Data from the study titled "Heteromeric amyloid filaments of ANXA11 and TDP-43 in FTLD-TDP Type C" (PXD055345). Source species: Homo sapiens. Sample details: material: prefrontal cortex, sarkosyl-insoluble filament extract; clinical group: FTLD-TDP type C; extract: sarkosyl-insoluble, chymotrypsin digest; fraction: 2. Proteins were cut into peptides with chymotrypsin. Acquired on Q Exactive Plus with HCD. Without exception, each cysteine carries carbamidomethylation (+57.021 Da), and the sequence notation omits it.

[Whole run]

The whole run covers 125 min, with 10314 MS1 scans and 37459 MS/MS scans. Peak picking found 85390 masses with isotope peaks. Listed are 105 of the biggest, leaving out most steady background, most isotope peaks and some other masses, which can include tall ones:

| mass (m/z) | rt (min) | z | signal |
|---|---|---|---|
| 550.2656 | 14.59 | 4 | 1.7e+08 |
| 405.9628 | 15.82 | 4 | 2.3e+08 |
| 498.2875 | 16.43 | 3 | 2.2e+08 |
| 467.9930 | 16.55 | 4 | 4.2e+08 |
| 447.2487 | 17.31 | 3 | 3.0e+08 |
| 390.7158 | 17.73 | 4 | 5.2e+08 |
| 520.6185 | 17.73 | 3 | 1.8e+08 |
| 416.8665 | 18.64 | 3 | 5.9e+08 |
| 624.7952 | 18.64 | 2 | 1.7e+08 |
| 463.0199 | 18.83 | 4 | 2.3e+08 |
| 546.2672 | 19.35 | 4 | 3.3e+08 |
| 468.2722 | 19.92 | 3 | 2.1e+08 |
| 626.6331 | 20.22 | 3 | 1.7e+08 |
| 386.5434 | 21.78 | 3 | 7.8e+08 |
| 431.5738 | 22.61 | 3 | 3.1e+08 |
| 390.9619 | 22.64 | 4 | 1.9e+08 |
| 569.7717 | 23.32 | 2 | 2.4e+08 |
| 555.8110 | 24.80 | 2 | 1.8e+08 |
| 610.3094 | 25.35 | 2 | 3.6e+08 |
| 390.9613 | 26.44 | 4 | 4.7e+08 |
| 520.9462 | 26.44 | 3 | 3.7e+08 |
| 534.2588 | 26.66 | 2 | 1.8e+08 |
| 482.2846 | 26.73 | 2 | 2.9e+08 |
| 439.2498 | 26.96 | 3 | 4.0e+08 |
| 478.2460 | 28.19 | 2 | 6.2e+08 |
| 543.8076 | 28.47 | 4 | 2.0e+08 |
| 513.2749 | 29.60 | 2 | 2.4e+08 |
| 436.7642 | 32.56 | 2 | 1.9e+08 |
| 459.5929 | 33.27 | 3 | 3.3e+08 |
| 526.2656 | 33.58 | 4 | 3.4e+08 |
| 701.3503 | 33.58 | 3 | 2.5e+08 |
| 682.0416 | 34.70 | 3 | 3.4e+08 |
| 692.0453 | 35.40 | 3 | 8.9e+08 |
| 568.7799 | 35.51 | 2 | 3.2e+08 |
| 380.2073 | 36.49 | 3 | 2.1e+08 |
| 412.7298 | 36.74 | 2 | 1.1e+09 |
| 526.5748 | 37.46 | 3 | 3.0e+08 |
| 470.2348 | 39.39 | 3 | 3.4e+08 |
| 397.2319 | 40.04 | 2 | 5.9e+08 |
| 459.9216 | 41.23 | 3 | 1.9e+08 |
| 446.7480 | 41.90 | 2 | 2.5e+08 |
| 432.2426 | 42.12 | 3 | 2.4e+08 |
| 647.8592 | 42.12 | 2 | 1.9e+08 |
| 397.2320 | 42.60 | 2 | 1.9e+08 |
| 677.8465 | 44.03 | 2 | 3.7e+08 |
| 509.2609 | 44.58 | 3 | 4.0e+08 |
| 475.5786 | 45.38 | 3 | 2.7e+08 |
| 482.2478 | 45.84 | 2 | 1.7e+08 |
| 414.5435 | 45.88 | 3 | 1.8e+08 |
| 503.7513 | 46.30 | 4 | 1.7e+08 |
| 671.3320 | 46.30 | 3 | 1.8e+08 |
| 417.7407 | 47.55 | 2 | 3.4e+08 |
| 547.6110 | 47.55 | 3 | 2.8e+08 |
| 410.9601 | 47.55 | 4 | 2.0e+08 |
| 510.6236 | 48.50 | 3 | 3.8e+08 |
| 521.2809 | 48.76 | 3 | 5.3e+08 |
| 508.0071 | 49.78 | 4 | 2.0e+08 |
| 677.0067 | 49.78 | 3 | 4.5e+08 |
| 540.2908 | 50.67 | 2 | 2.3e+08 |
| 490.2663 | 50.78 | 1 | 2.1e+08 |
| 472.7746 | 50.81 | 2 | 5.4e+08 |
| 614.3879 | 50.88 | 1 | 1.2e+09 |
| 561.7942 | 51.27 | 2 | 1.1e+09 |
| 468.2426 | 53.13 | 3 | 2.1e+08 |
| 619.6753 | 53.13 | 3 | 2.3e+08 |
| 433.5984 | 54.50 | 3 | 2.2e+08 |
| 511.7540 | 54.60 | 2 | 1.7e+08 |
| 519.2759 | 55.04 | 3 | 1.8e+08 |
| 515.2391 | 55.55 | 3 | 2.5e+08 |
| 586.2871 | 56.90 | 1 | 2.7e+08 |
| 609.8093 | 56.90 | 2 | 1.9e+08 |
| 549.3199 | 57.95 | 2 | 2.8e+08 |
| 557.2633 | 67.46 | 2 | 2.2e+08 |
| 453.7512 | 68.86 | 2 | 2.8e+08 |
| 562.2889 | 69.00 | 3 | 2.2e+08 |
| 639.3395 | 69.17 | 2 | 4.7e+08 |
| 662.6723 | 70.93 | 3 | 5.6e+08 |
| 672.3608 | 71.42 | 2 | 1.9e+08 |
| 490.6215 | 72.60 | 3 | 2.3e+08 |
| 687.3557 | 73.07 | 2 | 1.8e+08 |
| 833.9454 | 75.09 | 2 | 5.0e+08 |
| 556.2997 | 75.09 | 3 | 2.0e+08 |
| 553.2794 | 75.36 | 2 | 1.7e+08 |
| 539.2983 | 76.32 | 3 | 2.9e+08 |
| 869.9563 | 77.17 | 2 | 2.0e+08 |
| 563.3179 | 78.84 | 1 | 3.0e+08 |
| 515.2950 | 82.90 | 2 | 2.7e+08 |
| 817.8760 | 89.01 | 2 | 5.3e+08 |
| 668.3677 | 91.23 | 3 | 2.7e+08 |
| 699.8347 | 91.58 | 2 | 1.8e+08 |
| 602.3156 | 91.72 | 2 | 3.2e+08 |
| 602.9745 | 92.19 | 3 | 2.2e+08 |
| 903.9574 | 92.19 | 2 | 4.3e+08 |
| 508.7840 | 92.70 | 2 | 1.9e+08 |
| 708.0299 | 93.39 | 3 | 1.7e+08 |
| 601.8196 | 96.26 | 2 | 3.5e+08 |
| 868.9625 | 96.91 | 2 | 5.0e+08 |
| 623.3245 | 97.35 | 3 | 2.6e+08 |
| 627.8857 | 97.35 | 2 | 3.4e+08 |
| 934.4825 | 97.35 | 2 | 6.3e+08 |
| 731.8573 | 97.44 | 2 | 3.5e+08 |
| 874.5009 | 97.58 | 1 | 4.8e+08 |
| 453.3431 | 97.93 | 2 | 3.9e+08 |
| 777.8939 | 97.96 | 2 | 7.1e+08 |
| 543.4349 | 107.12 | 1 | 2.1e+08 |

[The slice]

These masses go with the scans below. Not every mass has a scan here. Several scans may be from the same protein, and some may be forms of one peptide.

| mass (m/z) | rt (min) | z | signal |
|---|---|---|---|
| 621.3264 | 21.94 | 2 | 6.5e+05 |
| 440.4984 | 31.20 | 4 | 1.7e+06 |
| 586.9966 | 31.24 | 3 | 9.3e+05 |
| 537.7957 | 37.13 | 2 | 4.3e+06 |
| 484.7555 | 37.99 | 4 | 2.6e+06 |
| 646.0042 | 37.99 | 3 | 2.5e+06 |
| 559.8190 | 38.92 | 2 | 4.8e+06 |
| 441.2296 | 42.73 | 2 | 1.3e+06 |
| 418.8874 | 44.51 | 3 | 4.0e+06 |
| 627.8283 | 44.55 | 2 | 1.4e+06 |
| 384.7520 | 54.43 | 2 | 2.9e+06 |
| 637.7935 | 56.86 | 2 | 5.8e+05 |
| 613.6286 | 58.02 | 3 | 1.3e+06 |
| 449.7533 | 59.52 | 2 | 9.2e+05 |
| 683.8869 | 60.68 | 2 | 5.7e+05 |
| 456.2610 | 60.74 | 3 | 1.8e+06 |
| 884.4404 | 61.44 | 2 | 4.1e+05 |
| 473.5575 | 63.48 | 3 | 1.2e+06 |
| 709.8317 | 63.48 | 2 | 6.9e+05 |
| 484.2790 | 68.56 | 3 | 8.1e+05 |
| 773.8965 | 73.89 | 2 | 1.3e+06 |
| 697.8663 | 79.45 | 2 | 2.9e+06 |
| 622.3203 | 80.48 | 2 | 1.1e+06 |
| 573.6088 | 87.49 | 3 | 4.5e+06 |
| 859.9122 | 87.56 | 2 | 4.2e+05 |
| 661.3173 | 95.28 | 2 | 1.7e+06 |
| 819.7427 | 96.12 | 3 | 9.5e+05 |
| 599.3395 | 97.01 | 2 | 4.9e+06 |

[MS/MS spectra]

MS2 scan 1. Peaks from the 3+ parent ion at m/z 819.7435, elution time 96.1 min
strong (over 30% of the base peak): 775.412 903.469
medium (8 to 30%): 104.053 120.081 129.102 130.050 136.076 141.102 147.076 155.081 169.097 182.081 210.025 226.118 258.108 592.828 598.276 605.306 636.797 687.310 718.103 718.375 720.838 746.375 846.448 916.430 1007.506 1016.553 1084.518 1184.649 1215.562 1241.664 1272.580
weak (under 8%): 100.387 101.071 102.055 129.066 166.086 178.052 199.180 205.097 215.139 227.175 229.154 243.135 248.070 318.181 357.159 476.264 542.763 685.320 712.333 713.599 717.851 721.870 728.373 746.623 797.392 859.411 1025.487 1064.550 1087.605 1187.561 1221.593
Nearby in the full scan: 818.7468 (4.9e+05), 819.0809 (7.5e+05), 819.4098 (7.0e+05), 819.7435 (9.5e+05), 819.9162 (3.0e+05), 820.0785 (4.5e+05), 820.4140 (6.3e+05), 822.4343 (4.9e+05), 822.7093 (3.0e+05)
Proposed sequence: TLTISGESPKAGPAEEGPSGPMEVL as its M+3 isotope (confidence 45%); or anything else (confidence 55%)
Fragment annotation: 102.055: imm E, 104.053: imm M, 215.139: b2, 1215.562: y12

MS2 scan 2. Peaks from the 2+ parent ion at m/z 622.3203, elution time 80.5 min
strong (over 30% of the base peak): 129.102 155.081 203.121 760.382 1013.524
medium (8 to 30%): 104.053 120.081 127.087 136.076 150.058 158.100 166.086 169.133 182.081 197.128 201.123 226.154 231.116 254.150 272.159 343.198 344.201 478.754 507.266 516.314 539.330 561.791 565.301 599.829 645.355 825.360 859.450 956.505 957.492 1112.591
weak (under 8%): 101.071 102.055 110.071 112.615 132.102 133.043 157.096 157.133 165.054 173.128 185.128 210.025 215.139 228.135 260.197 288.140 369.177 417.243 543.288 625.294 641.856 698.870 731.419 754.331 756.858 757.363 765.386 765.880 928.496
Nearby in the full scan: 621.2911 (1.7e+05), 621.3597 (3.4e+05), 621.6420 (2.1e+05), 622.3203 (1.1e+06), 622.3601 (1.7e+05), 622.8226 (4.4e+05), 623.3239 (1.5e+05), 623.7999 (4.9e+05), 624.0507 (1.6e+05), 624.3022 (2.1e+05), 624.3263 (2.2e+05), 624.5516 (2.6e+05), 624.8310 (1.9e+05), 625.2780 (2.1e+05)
Proposed sequence: MVGPVDEVREL (confidence 99%)
Fragment annotation: 102.055: imm E, 104.053: imm M, 127.087: internal GP-CO, 129.102: internal VG-CO, 132.102: y1, 155.081: internal GP, 157.096: internal VG, 169.133: internal PV-CO, 197.128: internal PV, 203.121: a2, 231.116: b2, 254.150: internal VGP, 288.140: b3, 369.177: internal GPVD, 417.243: y3, 478.754: y8²⁺, 507.266: y9²⁺, 516.314: y4, 645.355: y5, 760.382: y6, 859.450: y7, 956.505: y8, 1013.524: y9, 1112.591: y10

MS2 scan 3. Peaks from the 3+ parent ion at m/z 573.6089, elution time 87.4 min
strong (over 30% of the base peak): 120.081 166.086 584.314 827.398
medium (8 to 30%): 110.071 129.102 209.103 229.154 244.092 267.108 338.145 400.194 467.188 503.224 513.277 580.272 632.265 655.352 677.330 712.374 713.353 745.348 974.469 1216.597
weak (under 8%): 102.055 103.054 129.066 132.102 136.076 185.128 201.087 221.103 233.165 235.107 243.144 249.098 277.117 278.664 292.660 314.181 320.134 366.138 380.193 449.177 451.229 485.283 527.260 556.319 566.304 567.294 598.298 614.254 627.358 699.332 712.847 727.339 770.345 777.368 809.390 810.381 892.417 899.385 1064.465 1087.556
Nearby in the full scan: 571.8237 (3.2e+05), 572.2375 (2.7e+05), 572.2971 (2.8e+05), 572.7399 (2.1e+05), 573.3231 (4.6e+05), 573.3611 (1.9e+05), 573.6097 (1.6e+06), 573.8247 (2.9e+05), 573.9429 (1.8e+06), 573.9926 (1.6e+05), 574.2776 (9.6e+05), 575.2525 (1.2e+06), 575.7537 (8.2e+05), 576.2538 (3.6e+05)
Proposed sequence: QRDIAAGDFIEHAEF (confidence 99%)
Fragment annotation: 102.055: imm E, 110.071: imm H, 120.081: imm F, 129.066: internal AG, 166.086: y1, 185.128: internal IA, 201.087: internal AE, 209.103: internal HA, 244.092: internal AGD, 249.098: internal EH-H2O, 267.108: internal EH, 277.117: y2-H2O, 292.660: b5²⁺, 320.134: internal EHA-H2O, 338.145: internal EHA, 380.193: internal IEH, 400.194: b3, 451.229: internal IEHA, 467.188: internal EHAE, 485.283: a4, 503.224: y4, 513.277: b4, 527.260: internal FIEH, 556.319: a5, 566.304: b5-H2O, 584.314: b5, 614.254: y5-H2O, 627.358: a6, 632.265: y5, 655.352: b6, 677.330: b12²⁺, 712.374: b7, 712.847: b13²⁺, 713.353: b13²⁺+i, 727.339: y6-H2O, 745.348: y6, 777.368: b14²⁺, 809.390: b8-H2O, 827.398: b8, 892.417: y7, 974.469: b9, 1064.465: y9, 1087.556: b10, 1216.597: b11

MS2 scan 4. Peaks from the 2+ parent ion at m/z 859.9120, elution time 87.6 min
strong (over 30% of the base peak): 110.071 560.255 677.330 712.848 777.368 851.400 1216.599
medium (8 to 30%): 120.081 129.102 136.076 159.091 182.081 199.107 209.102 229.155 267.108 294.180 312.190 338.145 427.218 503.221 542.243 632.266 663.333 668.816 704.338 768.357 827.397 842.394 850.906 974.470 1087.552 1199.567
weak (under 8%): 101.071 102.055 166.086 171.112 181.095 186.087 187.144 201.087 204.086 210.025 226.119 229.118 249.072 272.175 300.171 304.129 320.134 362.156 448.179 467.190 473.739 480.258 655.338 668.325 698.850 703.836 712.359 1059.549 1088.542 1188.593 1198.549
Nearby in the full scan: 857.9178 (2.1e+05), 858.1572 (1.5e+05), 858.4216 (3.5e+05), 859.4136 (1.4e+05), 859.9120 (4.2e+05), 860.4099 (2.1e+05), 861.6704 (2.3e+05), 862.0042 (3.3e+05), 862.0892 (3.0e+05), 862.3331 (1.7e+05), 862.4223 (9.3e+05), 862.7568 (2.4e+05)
The same neutral mass as scan 3, at another charge and at about the same time. The peaks in common include that scan's b10, b11, b12²⁺, b13²⁺, b14²⁺, y1, y4 and y5.
Proposed sequence: QRDIAAGDFIEHAEF (confidence 99%)
Fragment annotation: 101.071: a1, 102.055: imm E, 110.071: imm H, 120.081: imm F, 166.086: y1, 201.087: internal AE, 209.102: internal HA, 229.118: internal DI, 267.108: internal EH, 320.134: internal EHA-H2O, 338.145: internal EHA, 467.190: internal EHAE, 503.221: y4, 632.266: y5, 668.325: b12-H2O²⁺, 668.816: b12-NH3²⁺, 677.330: b12²⁺, 703.836: b13-H2O²⁺, 704.338: b13-NH3²⁺, 712.848: b13²⁺, 768.357: b14-H2O²⁺, 777.368: b14²⁺, 827.397: b8, 850.906: prec-H2O²⁺, 851.400: prec-NH3²⁺, 974.470: b9, 1059.549: a10, 1087.552: b10, 1188.593: a11, 1199.567: b11-NH3, 1216.599: b11

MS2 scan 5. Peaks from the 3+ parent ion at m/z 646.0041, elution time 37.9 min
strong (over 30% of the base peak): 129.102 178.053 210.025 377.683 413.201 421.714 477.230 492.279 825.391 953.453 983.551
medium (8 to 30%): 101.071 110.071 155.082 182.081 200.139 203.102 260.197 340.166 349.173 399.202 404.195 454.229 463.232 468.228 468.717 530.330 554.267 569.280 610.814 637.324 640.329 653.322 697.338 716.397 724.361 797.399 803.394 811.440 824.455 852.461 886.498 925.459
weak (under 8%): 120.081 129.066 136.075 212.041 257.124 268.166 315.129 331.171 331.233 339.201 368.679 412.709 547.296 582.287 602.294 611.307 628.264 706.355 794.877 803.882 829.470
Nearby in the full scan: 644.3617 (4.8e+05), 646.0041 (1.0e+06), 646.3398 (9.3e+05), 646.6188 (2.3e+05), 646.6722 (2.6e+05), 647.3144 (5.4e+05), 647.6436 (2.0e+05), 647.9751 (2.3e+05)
Proposed sequence: SSRHTQGAQPGLADQAAKL (confidence 99%)
Fragment annotation: 101.071: imm Q, 110.071: imm H, 129.066: internal GA, 155.082: internal PG, 200.139: internal AK, 257.124: internal QGA, 260.197: y2, 268.166: internal PGL, 315.129: internal ADQ, 331.171: b3, 331.233: y3, 339.201: internal PGLA, 340.166: b6-H2O²⁺, 349.173: b6²⁺, 368.679: b7-H2O²⁺, 377.683: b7²⁺, 404.195: b8-H2O²⁺, 413.201: b8²⁺, 454.229: internal PGLAD, 468.228: b4, 468.717: b9-NH3²⁺, 477.230: b9²⁺, 492.279: y10²⁺, 530.330: y5, 547.296: y11-H2O²⁺, 554.267: b11²⁺, 569.280: b5, 582.287: internal PGLADQ, 602.294: b12-NH3²⁺, 610.814: b12²⁺, 637.324: b13-H2O²⁺, 640.329: prec-NH3³⁺, 697.338: b6, 716.397: y7, 794.877: b16-NH3²⁺, 797.399: a8, 803.394: b16²⁺, 825.391: b8, 829.470: y8, 886.498: y9, 925.459: a9, 953.453: b9, 983.551: y10

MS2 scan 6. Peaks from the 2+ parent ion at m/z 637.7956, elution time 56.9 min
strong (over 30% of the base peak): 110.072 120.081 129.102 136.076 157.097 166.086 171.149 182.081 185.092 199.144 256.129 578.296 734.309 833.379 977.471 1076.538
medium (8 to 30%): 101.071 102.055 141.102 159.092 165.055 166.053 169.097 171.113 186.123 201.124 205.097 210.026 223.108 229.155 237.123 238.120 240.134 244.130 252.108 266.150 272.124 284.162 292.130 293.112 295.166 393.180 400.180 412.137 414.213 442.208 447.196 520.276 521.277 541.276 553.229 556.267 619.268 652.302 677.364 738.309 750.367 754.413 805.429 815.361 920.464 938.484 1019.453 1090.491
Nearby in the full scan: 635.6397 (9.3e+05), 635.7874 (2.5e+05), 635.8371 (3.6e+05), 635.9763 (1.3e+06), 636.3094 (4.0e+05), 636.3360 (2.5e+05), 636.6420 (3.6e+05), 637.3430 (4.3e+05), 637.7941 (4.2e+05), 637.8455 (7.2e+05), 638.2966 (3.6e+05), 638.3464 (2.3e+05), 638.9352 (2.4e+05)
Proposed sequence: SPAWVTADHQY (confidence 99%)
Fragment annotation: 101.071: imm Q, 110.072: imm H, 136.076: imm Y, 157.097: a2, 159.092: imm W, 182.081: y1, 185.092: b2, 238.120: b3-H2O, 256.129: b3, 292.130: y2-H2O, 293.112: y2-NH3, 414.213: a4, 442.208: b4, 447.196: y3, 541.276: b5, 734.309: y6, 815.361: y7-H2O, 833.379: y7, 1019.453: y8, 1090.491: y9

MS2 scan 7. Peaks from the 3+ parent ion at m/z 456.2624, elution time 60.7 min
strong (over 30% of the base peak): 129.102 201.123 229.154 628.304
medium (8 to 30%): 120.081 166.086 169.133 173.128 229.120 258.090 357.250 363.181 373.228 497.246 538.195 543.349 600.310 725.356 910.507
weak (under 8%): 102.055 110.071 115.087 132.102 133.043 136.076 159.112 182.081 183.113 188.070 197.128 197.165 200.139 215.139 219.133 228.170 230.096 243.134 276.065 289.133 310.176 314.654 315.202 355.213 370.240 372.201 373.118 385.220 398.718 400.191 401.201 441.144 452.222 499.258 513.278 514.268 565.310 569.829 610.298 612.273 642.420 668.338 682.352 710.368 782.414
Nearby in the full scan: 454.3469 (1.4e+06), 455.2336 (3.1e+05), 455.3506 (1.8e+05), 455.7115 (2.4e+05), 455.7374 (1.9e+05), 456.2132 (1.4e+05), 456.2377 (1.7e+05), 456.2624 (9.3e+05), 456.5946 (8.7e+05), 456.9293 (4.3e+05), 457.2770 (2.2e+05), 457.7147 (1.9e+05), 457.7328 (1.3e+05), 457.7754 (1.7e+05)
Proposed sequence: DLGRGEPVSVKPL (confidence 99%)
Fragment annotation: 102.055: imm E, 132.102: y1, 169.133: internal PV-CO, 197.128: internal PV, 201.123: a2, 228.170: internal VK, 229.120: b2, 229.154: y2, 314.654: b6²⁺, 315.202: internal SVK, 357.250: y3, 363.181: b7²⁺, 370.240: y7²⁺, 400.191: internal GRGE, 497.246: b10-NH3²⁺, 499.258: b5, 543.349: y5, 569.829: y11²⁺, 600.310: a6, 610.298: b6-H2O, 628.304: b6, 642.420: y6, 725.356: b7

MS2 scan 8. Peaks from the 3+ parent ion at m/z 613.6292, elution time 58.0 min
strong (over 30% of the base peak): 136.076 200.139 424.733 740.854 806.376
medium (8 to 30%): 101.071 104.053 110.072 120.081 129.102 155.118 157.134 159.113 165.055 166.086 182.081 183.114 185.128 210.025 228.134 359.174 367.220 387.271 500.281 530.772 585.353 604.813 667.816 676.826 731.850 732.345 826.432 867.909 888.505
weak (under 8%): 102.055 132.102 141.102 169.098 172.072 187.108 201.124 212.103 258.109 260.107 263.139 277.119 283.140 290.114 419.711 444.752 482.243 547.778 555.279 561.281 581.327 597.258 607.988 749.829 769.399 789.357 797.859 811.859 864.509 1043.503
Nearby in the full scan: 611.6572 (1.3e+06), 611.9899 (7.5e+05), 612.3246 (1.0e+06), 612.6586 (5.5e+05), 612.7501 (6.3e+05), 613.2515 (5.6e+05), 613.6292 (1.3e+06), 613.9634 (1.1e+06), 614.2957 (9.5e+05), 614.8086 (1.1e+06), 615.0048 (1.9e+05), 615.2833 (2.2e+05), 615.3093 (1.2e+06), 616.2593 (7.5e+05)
Proposed sequence: NLMQEYPDDRTSRTL (confidence 98%)
Fragment annotation: 101.071: imm Q, 102.055: imm E, 104.053: imm M, 132.102: y1, 136.076: imm Y, 200.139: a2, 228.134: b2, 258.109: internal QE, 260.107: internal MQ, 359.174: b3, 367.220: y6²⁺, 424.733: y7²⁺, 482.243: y8²⁺, 530.772: y9²⁺, 667.816: y11-H2O²⁺, 676.826: y11²⁺, 731.850: y12-H2O²⁺, 732.345: y12-NH3²⁺, 740.854: y12²⁺, 797.859: y13-NH3²⁺, 806.376: y13²⁺, 1043.503: y9-NH3

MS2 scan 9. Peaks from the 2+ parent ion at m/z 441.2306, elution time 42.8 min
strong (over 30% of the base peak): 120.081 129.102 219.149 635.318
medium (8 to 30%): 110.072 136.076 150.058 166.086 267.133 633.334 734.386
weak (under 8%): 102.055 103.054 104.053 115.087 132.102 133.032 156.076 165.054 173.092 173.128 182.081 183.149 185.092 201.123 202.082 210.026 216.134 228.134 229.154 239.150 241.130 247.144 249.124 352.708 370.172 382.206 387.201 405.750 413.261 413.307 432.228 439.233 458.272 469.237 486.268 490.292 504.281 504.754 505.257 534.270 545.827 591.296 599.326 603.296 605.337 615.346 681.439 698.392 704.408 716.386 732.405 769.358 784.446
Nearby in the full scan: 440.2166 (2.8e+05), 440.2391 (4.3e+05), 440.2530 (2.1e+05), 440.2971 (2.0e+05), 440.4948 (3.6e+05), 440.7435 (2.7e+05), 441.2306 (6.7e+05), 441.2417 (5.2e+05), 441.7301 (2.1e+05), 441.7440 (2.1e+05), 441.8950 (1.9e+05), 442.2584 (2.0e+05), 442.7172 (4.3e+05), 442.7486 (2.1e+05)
Proposed sequence: FVTREVM (confidence 99%)
Fragment annotation: 102.055: imm E, 104.053: imm M, 120.081: imm F, 150.058: y1, 173.128: internal VT-CO, 201.123: internal VT, 219.149: a2, 247.144: b2, 249.124: y2, 387.201: internal TRE, 432.228: prec-H2O²⁺, 486.268: internal VTRE, 534.270: y4, 605.337: a5, 633.334: b5, 635.318: y5, 704.408: a6, 732.405: b6, 734.386: y6

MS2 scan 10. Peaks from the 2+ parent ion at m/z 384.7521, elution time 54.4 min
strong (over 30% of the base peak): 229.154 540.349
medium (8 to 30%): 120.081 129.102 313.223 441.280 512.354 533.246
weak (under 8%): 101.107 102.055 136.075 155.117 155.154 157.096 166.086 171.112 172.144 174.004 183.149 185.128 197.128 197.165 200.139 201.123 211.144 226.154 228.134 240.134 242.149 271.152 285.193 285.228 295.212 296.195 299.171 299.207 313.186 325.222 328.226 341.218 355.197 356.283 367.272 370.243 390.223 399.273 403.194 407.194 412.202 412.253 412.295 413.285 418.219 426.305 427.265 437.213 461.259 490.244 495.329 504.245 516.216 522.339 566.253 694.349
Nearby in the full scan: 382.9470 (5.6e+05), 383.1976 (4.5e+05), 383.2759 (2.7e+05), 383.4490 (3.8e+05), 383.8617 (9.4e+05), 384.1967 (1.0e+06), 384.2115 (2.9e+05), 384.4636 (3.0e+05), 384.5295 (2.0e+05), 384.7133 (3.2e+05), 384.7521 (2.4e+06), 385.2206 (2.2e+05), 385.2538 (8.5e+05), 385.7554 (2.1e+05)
Proposed sequence: KAIGAVPL (confidence 99%)
Fragment annotation: 101.107: a1, 171.112: internal IG, 172.144: a2, 185.128: internal AI, 197.128: internal VP, 200.139: b2, 211.144: y2-H2O, 228.134: internal GAV, 229.154: y2, 242.149: internal AIG, 285.228: a3, 295.212: b3-H2O, 296.195: b3-NH3, 313.186: internal AIGA, 313.223: b3, 328.226: y3, 341.218: internal IGAV, 370.243: b4, 413.285: a5, 441.280: b5, 512.354: a6, 522.339: b6-H2O, 540.349: b6

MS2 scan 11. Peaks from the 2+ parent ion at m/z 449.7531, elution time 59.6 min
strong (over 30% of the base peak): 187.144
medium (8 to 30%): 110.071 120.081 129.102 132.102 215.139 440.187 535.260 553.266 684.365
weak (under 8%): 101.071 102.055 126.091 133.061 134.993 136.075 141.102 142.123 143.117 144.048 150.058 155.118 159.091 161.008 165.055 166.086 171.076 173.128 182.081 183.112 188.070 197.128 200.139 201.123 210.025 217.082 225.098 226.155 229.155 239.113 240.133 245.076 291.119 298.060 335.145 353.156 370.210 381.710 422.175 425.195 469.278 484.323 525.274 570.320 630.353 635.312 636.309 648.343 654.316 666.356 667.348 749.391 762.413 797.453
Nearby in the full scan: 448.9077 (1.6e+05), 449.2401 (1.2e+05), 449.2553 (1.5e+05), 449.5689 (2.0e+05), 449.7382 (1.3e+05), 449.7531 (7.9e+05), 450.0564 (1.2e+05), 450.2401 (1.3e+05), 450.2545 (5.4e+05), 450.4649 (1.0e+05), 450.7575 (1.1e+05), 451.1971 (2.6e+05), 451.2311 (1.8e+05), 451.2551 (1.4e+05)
Proposed sequence: TLNTHSLL (confidence 95%); or TLTNHLSI (confidence 5%)
Another sequence also explains some of the peaks.
Fragment annotation, assuming the first: 110.071: imm H, 132.102: y1, 173.128: internal SL-CO, 183.112: internal SL-H2O, 187.144: a2, 197.128: b2-H2O, 201.123: internal SL, 215.139: b2, 225.098: internal HS, 239.113: internal TH, 335.145: internal NTH-H2O, 353.156: internal NTH, 440.187: internal NTHS, 469.278: y4, 570.320: y5, 636.309: b6-H2O, 654.316: b6, 666.356: y6-H2O, 667.348: y6-NH3, 684.365: y6, 749.391: b7-H2O, 797.453: y7

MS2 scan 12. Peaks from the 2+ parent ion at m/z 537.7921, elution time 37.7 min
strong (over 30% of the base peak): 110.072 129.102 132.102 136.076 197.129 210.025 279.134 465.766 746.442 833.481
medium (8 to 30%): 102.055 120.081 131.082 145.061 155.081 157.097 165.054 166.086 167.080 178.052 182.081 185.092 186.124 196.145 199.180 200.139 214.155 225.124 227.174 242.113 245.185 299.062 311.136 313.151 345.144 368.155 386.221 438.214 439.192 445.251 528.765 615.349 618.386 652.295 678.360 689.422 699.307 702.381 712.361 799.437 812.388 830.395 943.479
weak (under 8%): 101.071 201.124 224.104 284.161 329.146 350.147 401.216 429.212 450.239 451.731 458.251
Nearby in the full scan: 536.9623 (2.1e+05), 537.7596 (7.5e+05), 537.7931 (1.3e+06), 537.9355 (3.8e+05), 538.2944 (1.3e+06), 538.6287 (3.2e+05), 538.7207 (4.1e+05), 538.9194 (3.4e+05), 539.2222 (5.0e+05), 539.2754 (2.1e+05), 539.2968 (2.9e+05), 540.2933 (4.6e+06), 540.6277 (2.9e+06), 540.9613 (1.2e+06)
Proposed sequence: SGPSGAGKSTLL (confidence 99%)
Fragment annotation: 132.102: y1, 145.061: b2, 224.104: b3-H2O, 227.174: y2-H2O, 242.113: b3, 245.185: y2, 311.136: b4-H2O, 313.151: b8-NH3²⁺, 329.146: b4, 368.155: b5-H2O, 439.192: b6-H2O, 465.766: y10²⁺, 618.386: y6, 689.422: y7, 746.442: y8, 812.388: b10-H2O, 830.395: b10, 833.481: y9, 943.479: b11

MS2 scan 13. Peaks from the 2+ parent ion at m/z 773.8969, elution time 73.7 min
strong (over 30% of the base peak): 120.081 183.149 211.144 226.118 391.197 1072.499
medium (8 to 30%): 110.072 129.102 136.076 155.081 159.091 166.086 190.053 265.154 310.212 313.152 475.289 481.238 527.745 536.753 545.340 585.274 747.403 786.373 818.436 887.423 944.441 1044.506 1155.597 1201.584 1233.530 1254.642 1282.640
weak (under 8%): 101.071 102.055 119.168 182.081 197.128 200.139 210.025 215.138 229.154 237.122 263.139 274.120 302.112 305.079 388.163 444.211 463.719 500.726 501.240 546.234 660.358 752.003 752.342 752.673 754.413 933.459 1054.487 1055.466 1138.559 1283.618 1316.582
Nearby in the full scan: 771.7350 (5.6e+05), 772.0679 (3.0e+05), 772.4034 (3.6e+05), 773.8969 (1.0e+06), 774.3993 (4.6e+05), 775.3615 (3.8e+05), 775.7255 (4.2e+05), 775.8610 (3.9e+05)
Proposed sequence: NIREASDTGQPIVF (confidence 99%)
Fragment annotation: 101.071: imm Q, 102.055: imm E, 120.081: imm F, 166.086: y1, 200.139: a2, 265.154: y2, 310.212: internal PIV, 444.211: b8²⁺, 463.719: b9-H2O²⁺, 475.289: y4, 527.745: b10-H2O²⁺, 536.753: b10²⁺, 585.274: b11²⁺, 786.373: b7, 887.423: b8, 944.441: b9, 1044.506: a10, 1054.487: b10-H2O, 1055.466: b10-NH3, 1072.499: b10, 1254.642: a12, 1282.640: b12

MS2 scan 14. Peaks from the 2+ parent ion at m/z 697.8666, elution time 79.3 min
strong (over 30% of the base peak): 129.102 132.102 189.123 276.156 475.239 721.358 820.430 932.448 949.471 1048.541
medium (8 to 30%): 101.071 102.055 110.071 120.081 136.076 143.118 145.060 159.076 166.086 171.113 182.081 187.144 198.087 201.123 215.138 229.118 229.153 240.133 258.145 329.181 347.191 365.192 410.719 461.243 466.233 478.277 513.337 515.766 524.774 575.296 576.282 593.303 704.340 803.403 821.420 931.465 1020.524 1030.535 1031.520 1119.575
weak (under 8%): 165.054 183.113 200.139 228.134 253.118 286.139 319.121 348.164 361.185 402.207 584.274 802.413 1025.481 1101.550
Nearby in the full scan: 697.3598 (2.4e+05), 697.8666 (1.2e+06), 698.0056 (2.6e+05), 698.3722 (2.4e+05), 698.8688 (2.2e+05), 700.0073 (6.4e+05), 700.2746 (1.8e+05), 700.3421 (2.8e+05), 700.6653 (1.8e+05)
Proposed sequence: QVHLDQVEVASGL (confidence 99%)
Fragment annotation: 101.071: a1, 102.055: imm E, 110.071: imm H, 132.102: y1, 145.060: internal SG, 159.076: internal AS, 171.113: y2-H2O, 189.123: y2, 200.139: a2, 201.123: internal LD-CO, 228.134: b2, 229.118: internal LD, 258.145: y3-H2O, 276.156: y3, 329.181: y4-H2O, 347.191: y4, 348.164: b3-NH3, 361.185: b6²⁺, 365.192: b3, 402.207: b7-NH3²⁺, 410.719: b7²⁺, 466.233: b8-H2O²⁺, 475.239: b8²⁺, 478.277: b4, 515.766: b9-H2O²⁺, 524.774: b9²⁺, 576.282: b5-NH3, 593.303: b5, 704.340: b6-NH3, 721.358: b6, 802.413: b7-H2O, 803.403: b7-NH3, 820.430: b7, 931.465: b8-H2O, 932.448: b8-NH3, 949.471: b8, 1030.535: y10, 1031.520: b9-NH3, 1048.541: b9, 1119.575: b10

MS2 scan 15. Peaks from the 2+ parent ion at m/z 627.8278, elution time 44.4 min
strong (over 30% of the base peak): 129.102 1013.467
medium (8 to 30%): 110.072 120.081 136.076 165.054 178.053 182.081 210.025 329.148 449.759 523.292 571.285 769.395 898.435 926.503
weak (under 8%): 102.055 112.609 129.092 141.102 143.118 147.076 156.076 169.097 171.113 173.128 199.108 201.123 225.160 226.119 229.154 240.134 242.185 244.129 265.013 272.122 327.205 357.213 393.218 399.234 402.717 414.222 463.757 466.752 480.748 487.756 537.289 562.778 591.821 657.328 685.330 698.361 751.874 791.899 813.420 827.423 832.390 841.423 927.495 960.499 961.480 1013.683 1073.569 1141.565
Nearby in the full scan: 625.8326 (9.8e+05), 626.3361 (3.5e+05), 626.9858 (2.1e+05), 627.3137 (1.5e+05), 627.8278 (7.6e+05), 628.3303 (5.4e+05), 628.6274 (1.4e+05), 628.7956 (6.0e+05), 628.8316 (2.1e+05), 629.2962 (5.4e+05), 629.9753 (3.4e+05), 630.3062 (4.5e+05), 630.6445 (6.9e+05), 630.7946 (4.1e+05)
Proposed sequence: IKDEARNVFY (confidence 99%)
Fragment annotation: 102.055: imm E, 120.081: imm F, 136.076: imm Y, 182.081: y1, 225.160: b2-NH3, 242.185: b2, 244.129: internal KD, 329.148: y2, 357.213: b3, 414.222: b7²⁺, 463.757: b8²⁺, 537.289: b9²⁺, 562.778: y9-NH3²⁺, 571.285: y9²⁺, 698.361: y5, 769.395: y6, 898.435: y7, 926.503: b8, 1013.467: y8, 1073.569: b9, 1141.565: y9

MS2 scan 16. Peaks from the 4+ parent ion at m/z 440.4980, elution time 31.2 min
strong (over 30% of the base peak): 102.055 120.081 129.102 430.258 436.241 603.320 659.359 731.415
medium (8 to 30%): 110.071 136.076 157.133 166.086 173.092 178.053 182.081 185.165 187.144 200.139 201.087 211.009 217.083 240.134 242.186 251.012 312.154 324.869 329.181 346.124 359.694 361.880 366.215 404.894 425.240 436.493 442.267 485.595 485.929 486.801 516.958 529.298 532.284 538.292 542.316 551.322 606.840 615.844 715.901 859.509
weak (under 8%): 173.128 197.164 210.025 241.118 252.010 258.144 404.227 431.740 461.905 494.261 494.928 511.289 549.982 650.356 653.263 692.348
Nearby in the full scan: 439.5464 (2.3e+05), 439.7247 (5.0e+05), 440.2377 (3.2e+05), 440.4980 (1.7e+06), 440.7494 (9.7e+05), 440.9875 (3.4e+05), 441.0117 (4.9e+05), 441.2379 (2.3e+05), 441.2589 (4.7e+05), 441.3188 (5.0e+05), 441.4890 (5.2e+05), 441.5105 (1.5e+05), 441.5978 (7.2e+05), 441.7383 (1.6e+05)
Proposed sequence: KEALSEEIKKAQRTGA (confidence 99%)
Fragment annotation: 102.055: imm E, 173.092: internal EA-CO, 200.139: internal KA, 201.087: internal EA, 217.083: internal SE, 240.134: b2-H2O, 241.118: b2-NH3, 242.186: internal IK, 258.144: b2, 312.154: b3-NH3, 324.869: y9³⁺, 329.181: b3, 346.124: internal SEE, 366.215: y7²⁺, 404.227: y4, 425.240: b4-NH3, 430.258: y8²⁺, 436.241: prec-NH3⁴⁺, 436.493: prec-NH3⁴⁺+i, 442.267: b4, 486.801: y9²⁺, 511.289: b5-H2O, 529.298: b5, 532.284: y5, 542.316: y10-H2O²⁺, 551.322: y10²⁺, 603.320: y6, 606.840: y11-H2O²⁺, 615.844: y11²⁺, 650.356: y12-H2O²⁺, 659.359: y12²⁺, 715.901: y13²⁺, 731.415: y7, 859.509: y8

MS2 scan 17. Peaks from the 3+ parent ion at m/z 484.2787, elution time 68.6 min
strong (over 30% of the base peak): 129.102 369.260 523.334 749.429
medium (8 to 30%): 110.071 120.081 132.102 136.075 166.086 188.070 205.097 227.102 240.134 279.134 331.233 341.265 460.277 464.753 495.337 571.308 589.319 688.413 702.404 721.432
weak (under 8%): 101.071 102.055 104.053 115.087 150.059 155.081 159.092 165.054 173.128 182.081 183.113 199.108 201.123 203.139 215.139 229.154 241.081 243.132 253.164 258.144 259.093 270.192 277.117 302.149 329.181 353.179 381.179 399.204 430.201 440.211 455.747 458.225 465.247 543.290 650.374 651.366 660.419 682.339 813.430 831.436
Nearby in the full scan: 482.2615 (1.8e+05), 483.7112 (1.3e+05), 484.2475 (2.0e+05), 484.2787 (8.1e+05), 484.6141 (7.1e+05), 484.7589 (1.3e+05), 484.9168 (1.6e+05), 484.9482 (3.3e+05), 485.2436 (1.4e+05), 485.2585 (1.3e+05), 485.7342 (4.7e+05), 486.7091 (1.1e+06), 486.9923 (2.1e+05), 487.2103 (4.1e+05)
Proposed sequence: RLVPGPELEEKAL (confidence 99%)
Fragment annotation: 102.055: imm E, 132.102: y1, 155.081: internal PG, 199.108: internal PE-CO, 203.139: y2, 215.139: internal EL-CO, 227.102: internal PE, 240.134: internal EK-H2O, 241.081: internal EE-H2O, 243.132: internal EL, 253.164: b2-NH3, 258.144: internal EK, 259.093: internal EE, 270.192: b2, 329.181: internal EKA, 331.233: y3, 341.265: a3, 369.260: b3, 381.179: internal PGPE, 455.747: y8-H2O²⁺, 458.225: internal EEKA, 460.277: y4, 464.753: y8²⁺, 495.337: a5, 523.334: b5, 571.308: y5-H2O, 589.319: y5, 651.366: b12-H2O²⁺, 702.404: y6, 721.432: a7, 749.429: b7, 813.430: y7-H2O

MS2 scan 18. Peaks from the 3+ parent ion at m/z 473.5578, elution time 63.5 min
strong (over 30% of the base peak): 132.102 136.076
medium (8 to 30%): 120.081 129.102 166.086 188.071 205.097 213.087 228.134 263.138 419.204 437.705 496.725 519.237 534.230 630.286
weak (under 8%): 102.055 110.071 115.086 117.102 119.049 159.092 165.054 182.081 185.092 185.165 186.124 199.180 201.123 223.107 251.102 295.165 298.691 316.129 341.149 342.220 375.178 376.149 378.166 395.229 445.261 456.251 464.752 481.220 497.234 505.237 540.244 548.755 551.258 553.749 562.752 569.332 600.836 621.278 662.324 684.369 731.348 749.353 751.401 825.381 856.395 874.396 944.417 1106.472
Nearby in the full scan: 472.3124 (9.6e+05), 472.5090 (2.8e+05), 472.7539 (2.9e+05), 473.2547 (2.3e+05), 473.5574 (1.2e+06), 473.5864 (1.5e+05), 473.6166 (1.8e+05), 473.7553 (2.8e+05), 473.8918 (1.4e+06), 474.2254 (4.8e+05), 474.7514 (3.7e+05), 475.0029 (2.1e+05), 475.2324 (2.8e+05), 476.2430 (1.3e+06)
Proposed sequence: RFDDKPDYSYL (confidence 99%)
Fragment annotation: 120.081: imm F, 132.102: y1, 136.076: imm Y, 185.092: internal PD-CO, 213.087: internal PD, 223.107: internal YS-CO, 251.102: internal YS, 295.165: y2, 376.149: internal PDY, 419.204: b3, 437.705: b7²⁺, 519.237: b8²⁺, 534.230: b4, 553.749: b9-H2O²⁺, 562.752: b9²⁺, 662.324: b5, 856.395: b7-H2O

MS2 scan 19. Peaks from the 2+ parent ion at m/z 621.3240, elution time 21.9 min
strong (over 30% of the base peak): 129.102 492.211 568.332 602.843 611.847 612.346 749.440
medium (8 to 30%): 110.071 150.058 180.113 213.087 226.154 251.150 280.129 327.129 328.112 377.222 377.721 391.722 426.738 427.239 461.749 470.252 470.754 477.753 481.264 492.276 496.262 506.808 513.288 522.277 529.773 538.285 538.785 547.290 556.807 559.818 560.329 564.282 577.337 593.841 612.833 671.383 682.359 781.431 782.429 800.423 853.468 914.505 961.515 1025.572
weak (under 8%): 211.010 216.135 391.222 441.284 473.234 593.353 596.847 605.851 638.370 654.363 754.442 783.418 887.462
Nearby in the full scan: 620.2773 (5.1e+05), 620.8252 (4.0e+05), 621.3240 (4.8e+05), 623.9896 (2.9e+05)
Proposed sequence: IHRDVKPDNF as its M+1 isotope (confidence 99%)
Fragment annotation: 110.071: imm H, 251.150: b2, 280.129: y2, 327.129: internal PDN, 481.264: b8²⁺, 492.211: y4, 522.277: b4, 529.773: b9-NH3²⁺, 538.285: b9²⁺, 538.785: b9²⁺+i, 564.282: y9²⁺, 749.440: b6, 961.515: b8

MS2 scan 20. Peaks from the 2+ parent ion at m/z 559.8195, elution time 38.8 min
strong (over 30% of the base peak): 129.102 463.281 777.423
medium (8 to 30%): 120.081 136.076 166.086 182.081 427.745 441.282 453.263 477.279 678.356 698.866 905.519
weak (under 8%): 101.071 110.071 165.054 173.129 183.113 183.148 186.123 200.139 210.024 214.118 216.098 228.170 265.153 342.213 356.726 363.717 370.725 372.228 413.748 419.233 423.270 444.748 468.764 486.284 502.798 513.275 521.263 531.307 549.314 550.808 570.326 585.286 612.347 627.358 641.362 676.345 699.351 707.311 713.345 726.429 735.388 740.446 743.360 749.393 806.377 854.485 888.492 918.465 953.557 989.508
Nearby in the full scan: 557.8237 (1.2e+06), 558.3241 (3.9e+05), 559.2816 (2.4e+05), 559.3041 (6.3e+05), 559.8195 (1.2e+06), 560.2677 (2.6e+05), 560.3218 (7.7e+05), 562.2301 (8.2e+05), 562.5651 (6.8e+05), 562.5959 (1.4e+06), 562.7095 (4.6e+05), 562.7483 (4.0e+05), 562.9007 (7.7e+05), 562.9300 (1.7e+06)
Proposed sequence: GGVKVERQVF (confidence 99%)
Fragment annotation: 101.071: imm Q, 120.081: imm F, 166.086: y1, 186.123: a3, 214.118: b3, 228.170: internal VK, 265.153: y2, 342.213: b4, 363.717: b7²⁺, 419.233: b8-NH3²⁺, 423.270: b5-H2O, 427.745: b8²⁺, 441.282: b5, 444.748: y7-NH3²⁺, 453.263: y7²⁺, 468.764: b9-NH3²⁺, 477.279: b9²⁺, 502.798: y8²⁺, 513.275: internal VERQ, 531.307: y9²⁺, 549.314: y4, 550.808: prec-H2O²⁺, 570.326: b6, 678.356: y5, 726.429: b7, 777.423: y6, 854.485: b8, 888.492: y7-NH3, 905.519: y7, 953.557: b9

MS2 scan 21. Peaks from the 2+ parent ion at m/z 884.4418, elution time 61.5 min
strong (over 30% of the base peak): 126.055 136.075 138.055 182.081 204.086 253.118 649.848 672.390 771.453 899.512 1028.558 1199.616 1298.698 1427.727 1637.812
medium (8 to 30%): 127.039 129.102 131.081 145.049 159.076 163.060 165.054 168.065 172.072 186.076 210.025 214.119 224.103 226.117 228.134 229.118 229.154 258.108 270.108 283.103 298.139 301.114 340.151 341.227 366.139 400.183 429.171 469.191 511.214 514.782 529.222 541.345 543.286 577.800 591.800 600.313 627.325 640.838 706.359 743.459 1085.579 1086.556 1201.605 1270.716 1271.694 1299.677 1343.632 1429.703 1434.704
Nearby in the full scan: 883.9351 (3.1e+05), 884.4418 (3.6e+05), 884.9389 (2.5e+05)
Proposed sequence: IARTVMVQEGNVESAY as its M+1 isotope (confidence 99%)
Fragment annotation: 131.081: internal SA-CO, 136.075: imm Y, 159.076: internal SA, 172.072: internal GN, 182.081: y1, 214.119: internal NV, 228.134: internal VQ, 229.118: internal VE, 253.118: y2, 258.108: internal QE, 283.103: internal EGN-H2O, 301.114: internal EGN, 340.151: y3, 341.227: b3, 400.183: internal EGNV, 429.171: internal QEGN, 469.191: y4, 514.782: b9²⁺, 541.345: b5, 543.286: b10²⁺, 591.800: b11-NH3²⁺, 600.313: b11²⁺, 640.838: b12-H2O²⁺, 649.848: b12²⁺, 672.390: b6, 743.459: a7, 771.453: b7, 899.512: b8, 1028.558: b9, 1085.579: b10, 1199.616: b11, 1298.698: b12, 1427.727: b13

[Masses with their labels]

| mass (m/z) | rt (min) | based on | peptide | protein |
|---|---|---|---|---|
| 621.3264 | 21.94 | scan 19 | IHRDVKPDNF as its M+1 isotope | CSNK1E (or a close relative) |
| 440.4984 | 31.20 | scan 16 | KEALSEEIKKAQRTGA | GUK1 |
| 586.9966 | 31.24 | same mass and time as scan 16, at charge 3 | KEALSEEIKKAQRTGA | GUK1 |
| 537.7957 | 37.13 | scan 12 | SGPSGAGKSTLL | GUK1 |
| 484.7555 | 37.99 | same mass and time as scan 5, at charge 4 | SSRHTQGAQPGLADQAAKL | SRCIN1 |
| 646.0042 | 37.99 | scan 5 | SSRHTQGAQPGLADQAAKL | SRCIN1 |
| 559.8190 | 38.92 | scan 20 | GGVKVERQVF | CTSD |
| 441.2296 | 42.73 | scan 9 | FVTREVM | GUK1 |
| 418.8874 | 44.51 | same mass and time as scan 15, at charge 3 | IKDEARNVFY | SRCIN1 |
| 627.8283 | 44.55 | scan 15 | IKDEARNVFY | SRCIN1 |
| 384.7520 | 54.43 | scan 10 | KAIGAVPL | CTSD |
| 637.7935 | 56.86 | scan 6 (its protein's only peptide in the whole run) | SPAWVTADHQY | TMEM47 (rests on one peptide) |
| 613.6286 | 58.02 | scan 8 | NLMQEYPDDRTSRTL | RASAL2 |
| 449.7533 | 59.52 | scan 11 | TLNTHSLL | MT-ND4L |
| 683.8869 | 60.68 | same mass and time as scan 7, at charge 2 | DLGRGEPVSVKPL | RASAL2 |
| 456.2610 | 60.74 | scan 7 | DLGRGEPVSVKPL | RASAL2 |
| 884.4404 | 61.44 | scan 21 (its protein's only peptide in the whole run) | IARTVMVQEGNVESAY as its M+1 isotope | MRPS21 (rests on one peptide) |
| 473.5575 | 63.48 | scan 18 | RFDDKPDYSYL | CSNK1E (or a close relative) |
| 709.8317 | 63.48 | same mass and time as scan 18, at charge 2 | RFDDKPDYSYL | CSNK1E (or a close relative) |
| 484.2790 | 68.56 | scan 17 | RLVPGPELEEKAL | SRCIN1 |
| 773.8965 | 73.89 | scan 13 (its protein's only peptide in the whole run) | NIREASDTGQPIVF | NUBPL (rests on one peptide) |
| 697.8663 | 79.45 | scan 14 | QVHLDQVEVASGL | CTSD |
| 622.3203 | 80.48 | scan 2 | MVGPVDEVREL | CTSD |
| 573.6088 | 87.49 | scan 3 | QRDIAAGDFIEHAEF | GUK1 |
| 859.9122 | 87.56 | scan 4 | QRDIAAGDFIEHAEF | GUK1 |
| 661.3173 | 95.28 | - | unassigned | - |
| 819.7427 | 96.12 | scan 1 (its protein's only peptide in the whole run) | TLTISGESPKAGPAEEGPSGPMEVL as its M+3 isotope (only a guess) | FAM83H, if the peptide is right (rests on one peptide) |
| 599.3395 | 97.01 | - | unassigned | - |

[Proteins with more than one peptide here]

- Scans 2, 10, 14 and 20: 4 peptides of Cathepsin D (CTSD, P07339). These scans cover residues 170-179, 271-283, 301-311 and 313-320 of its 412 residues.
- Scans 3, 4, 9, 12 and 16: 4 peptides of Guanylate kinase (GUK1, Q16774). These scans cover residues 10-21, 55-76 and 182-197 of its 197 residues.
- Scans 5, 15 and 17: 3 peptides of SRC kinase signaling inhibitor 1 (SRCIN1, Q9C0H9). These scans cover residues 118-136, 232-241 and 752-764 of its 1183 residues.
- Scans 7 and 8: 2 peptides of Ras GTPase-activating protein nGAP (RASAL2, Q9UJF2). These scans cover residues 104-116 and 493-507 of its 1139 residues.
- Scans 18 and 19: 2 peptides of Casein kinase I isoform epsilon (CSNK1E, P49674). These scans cover residues 125-134 and 259-269 of its 416 residues. Each could also come from a close relative.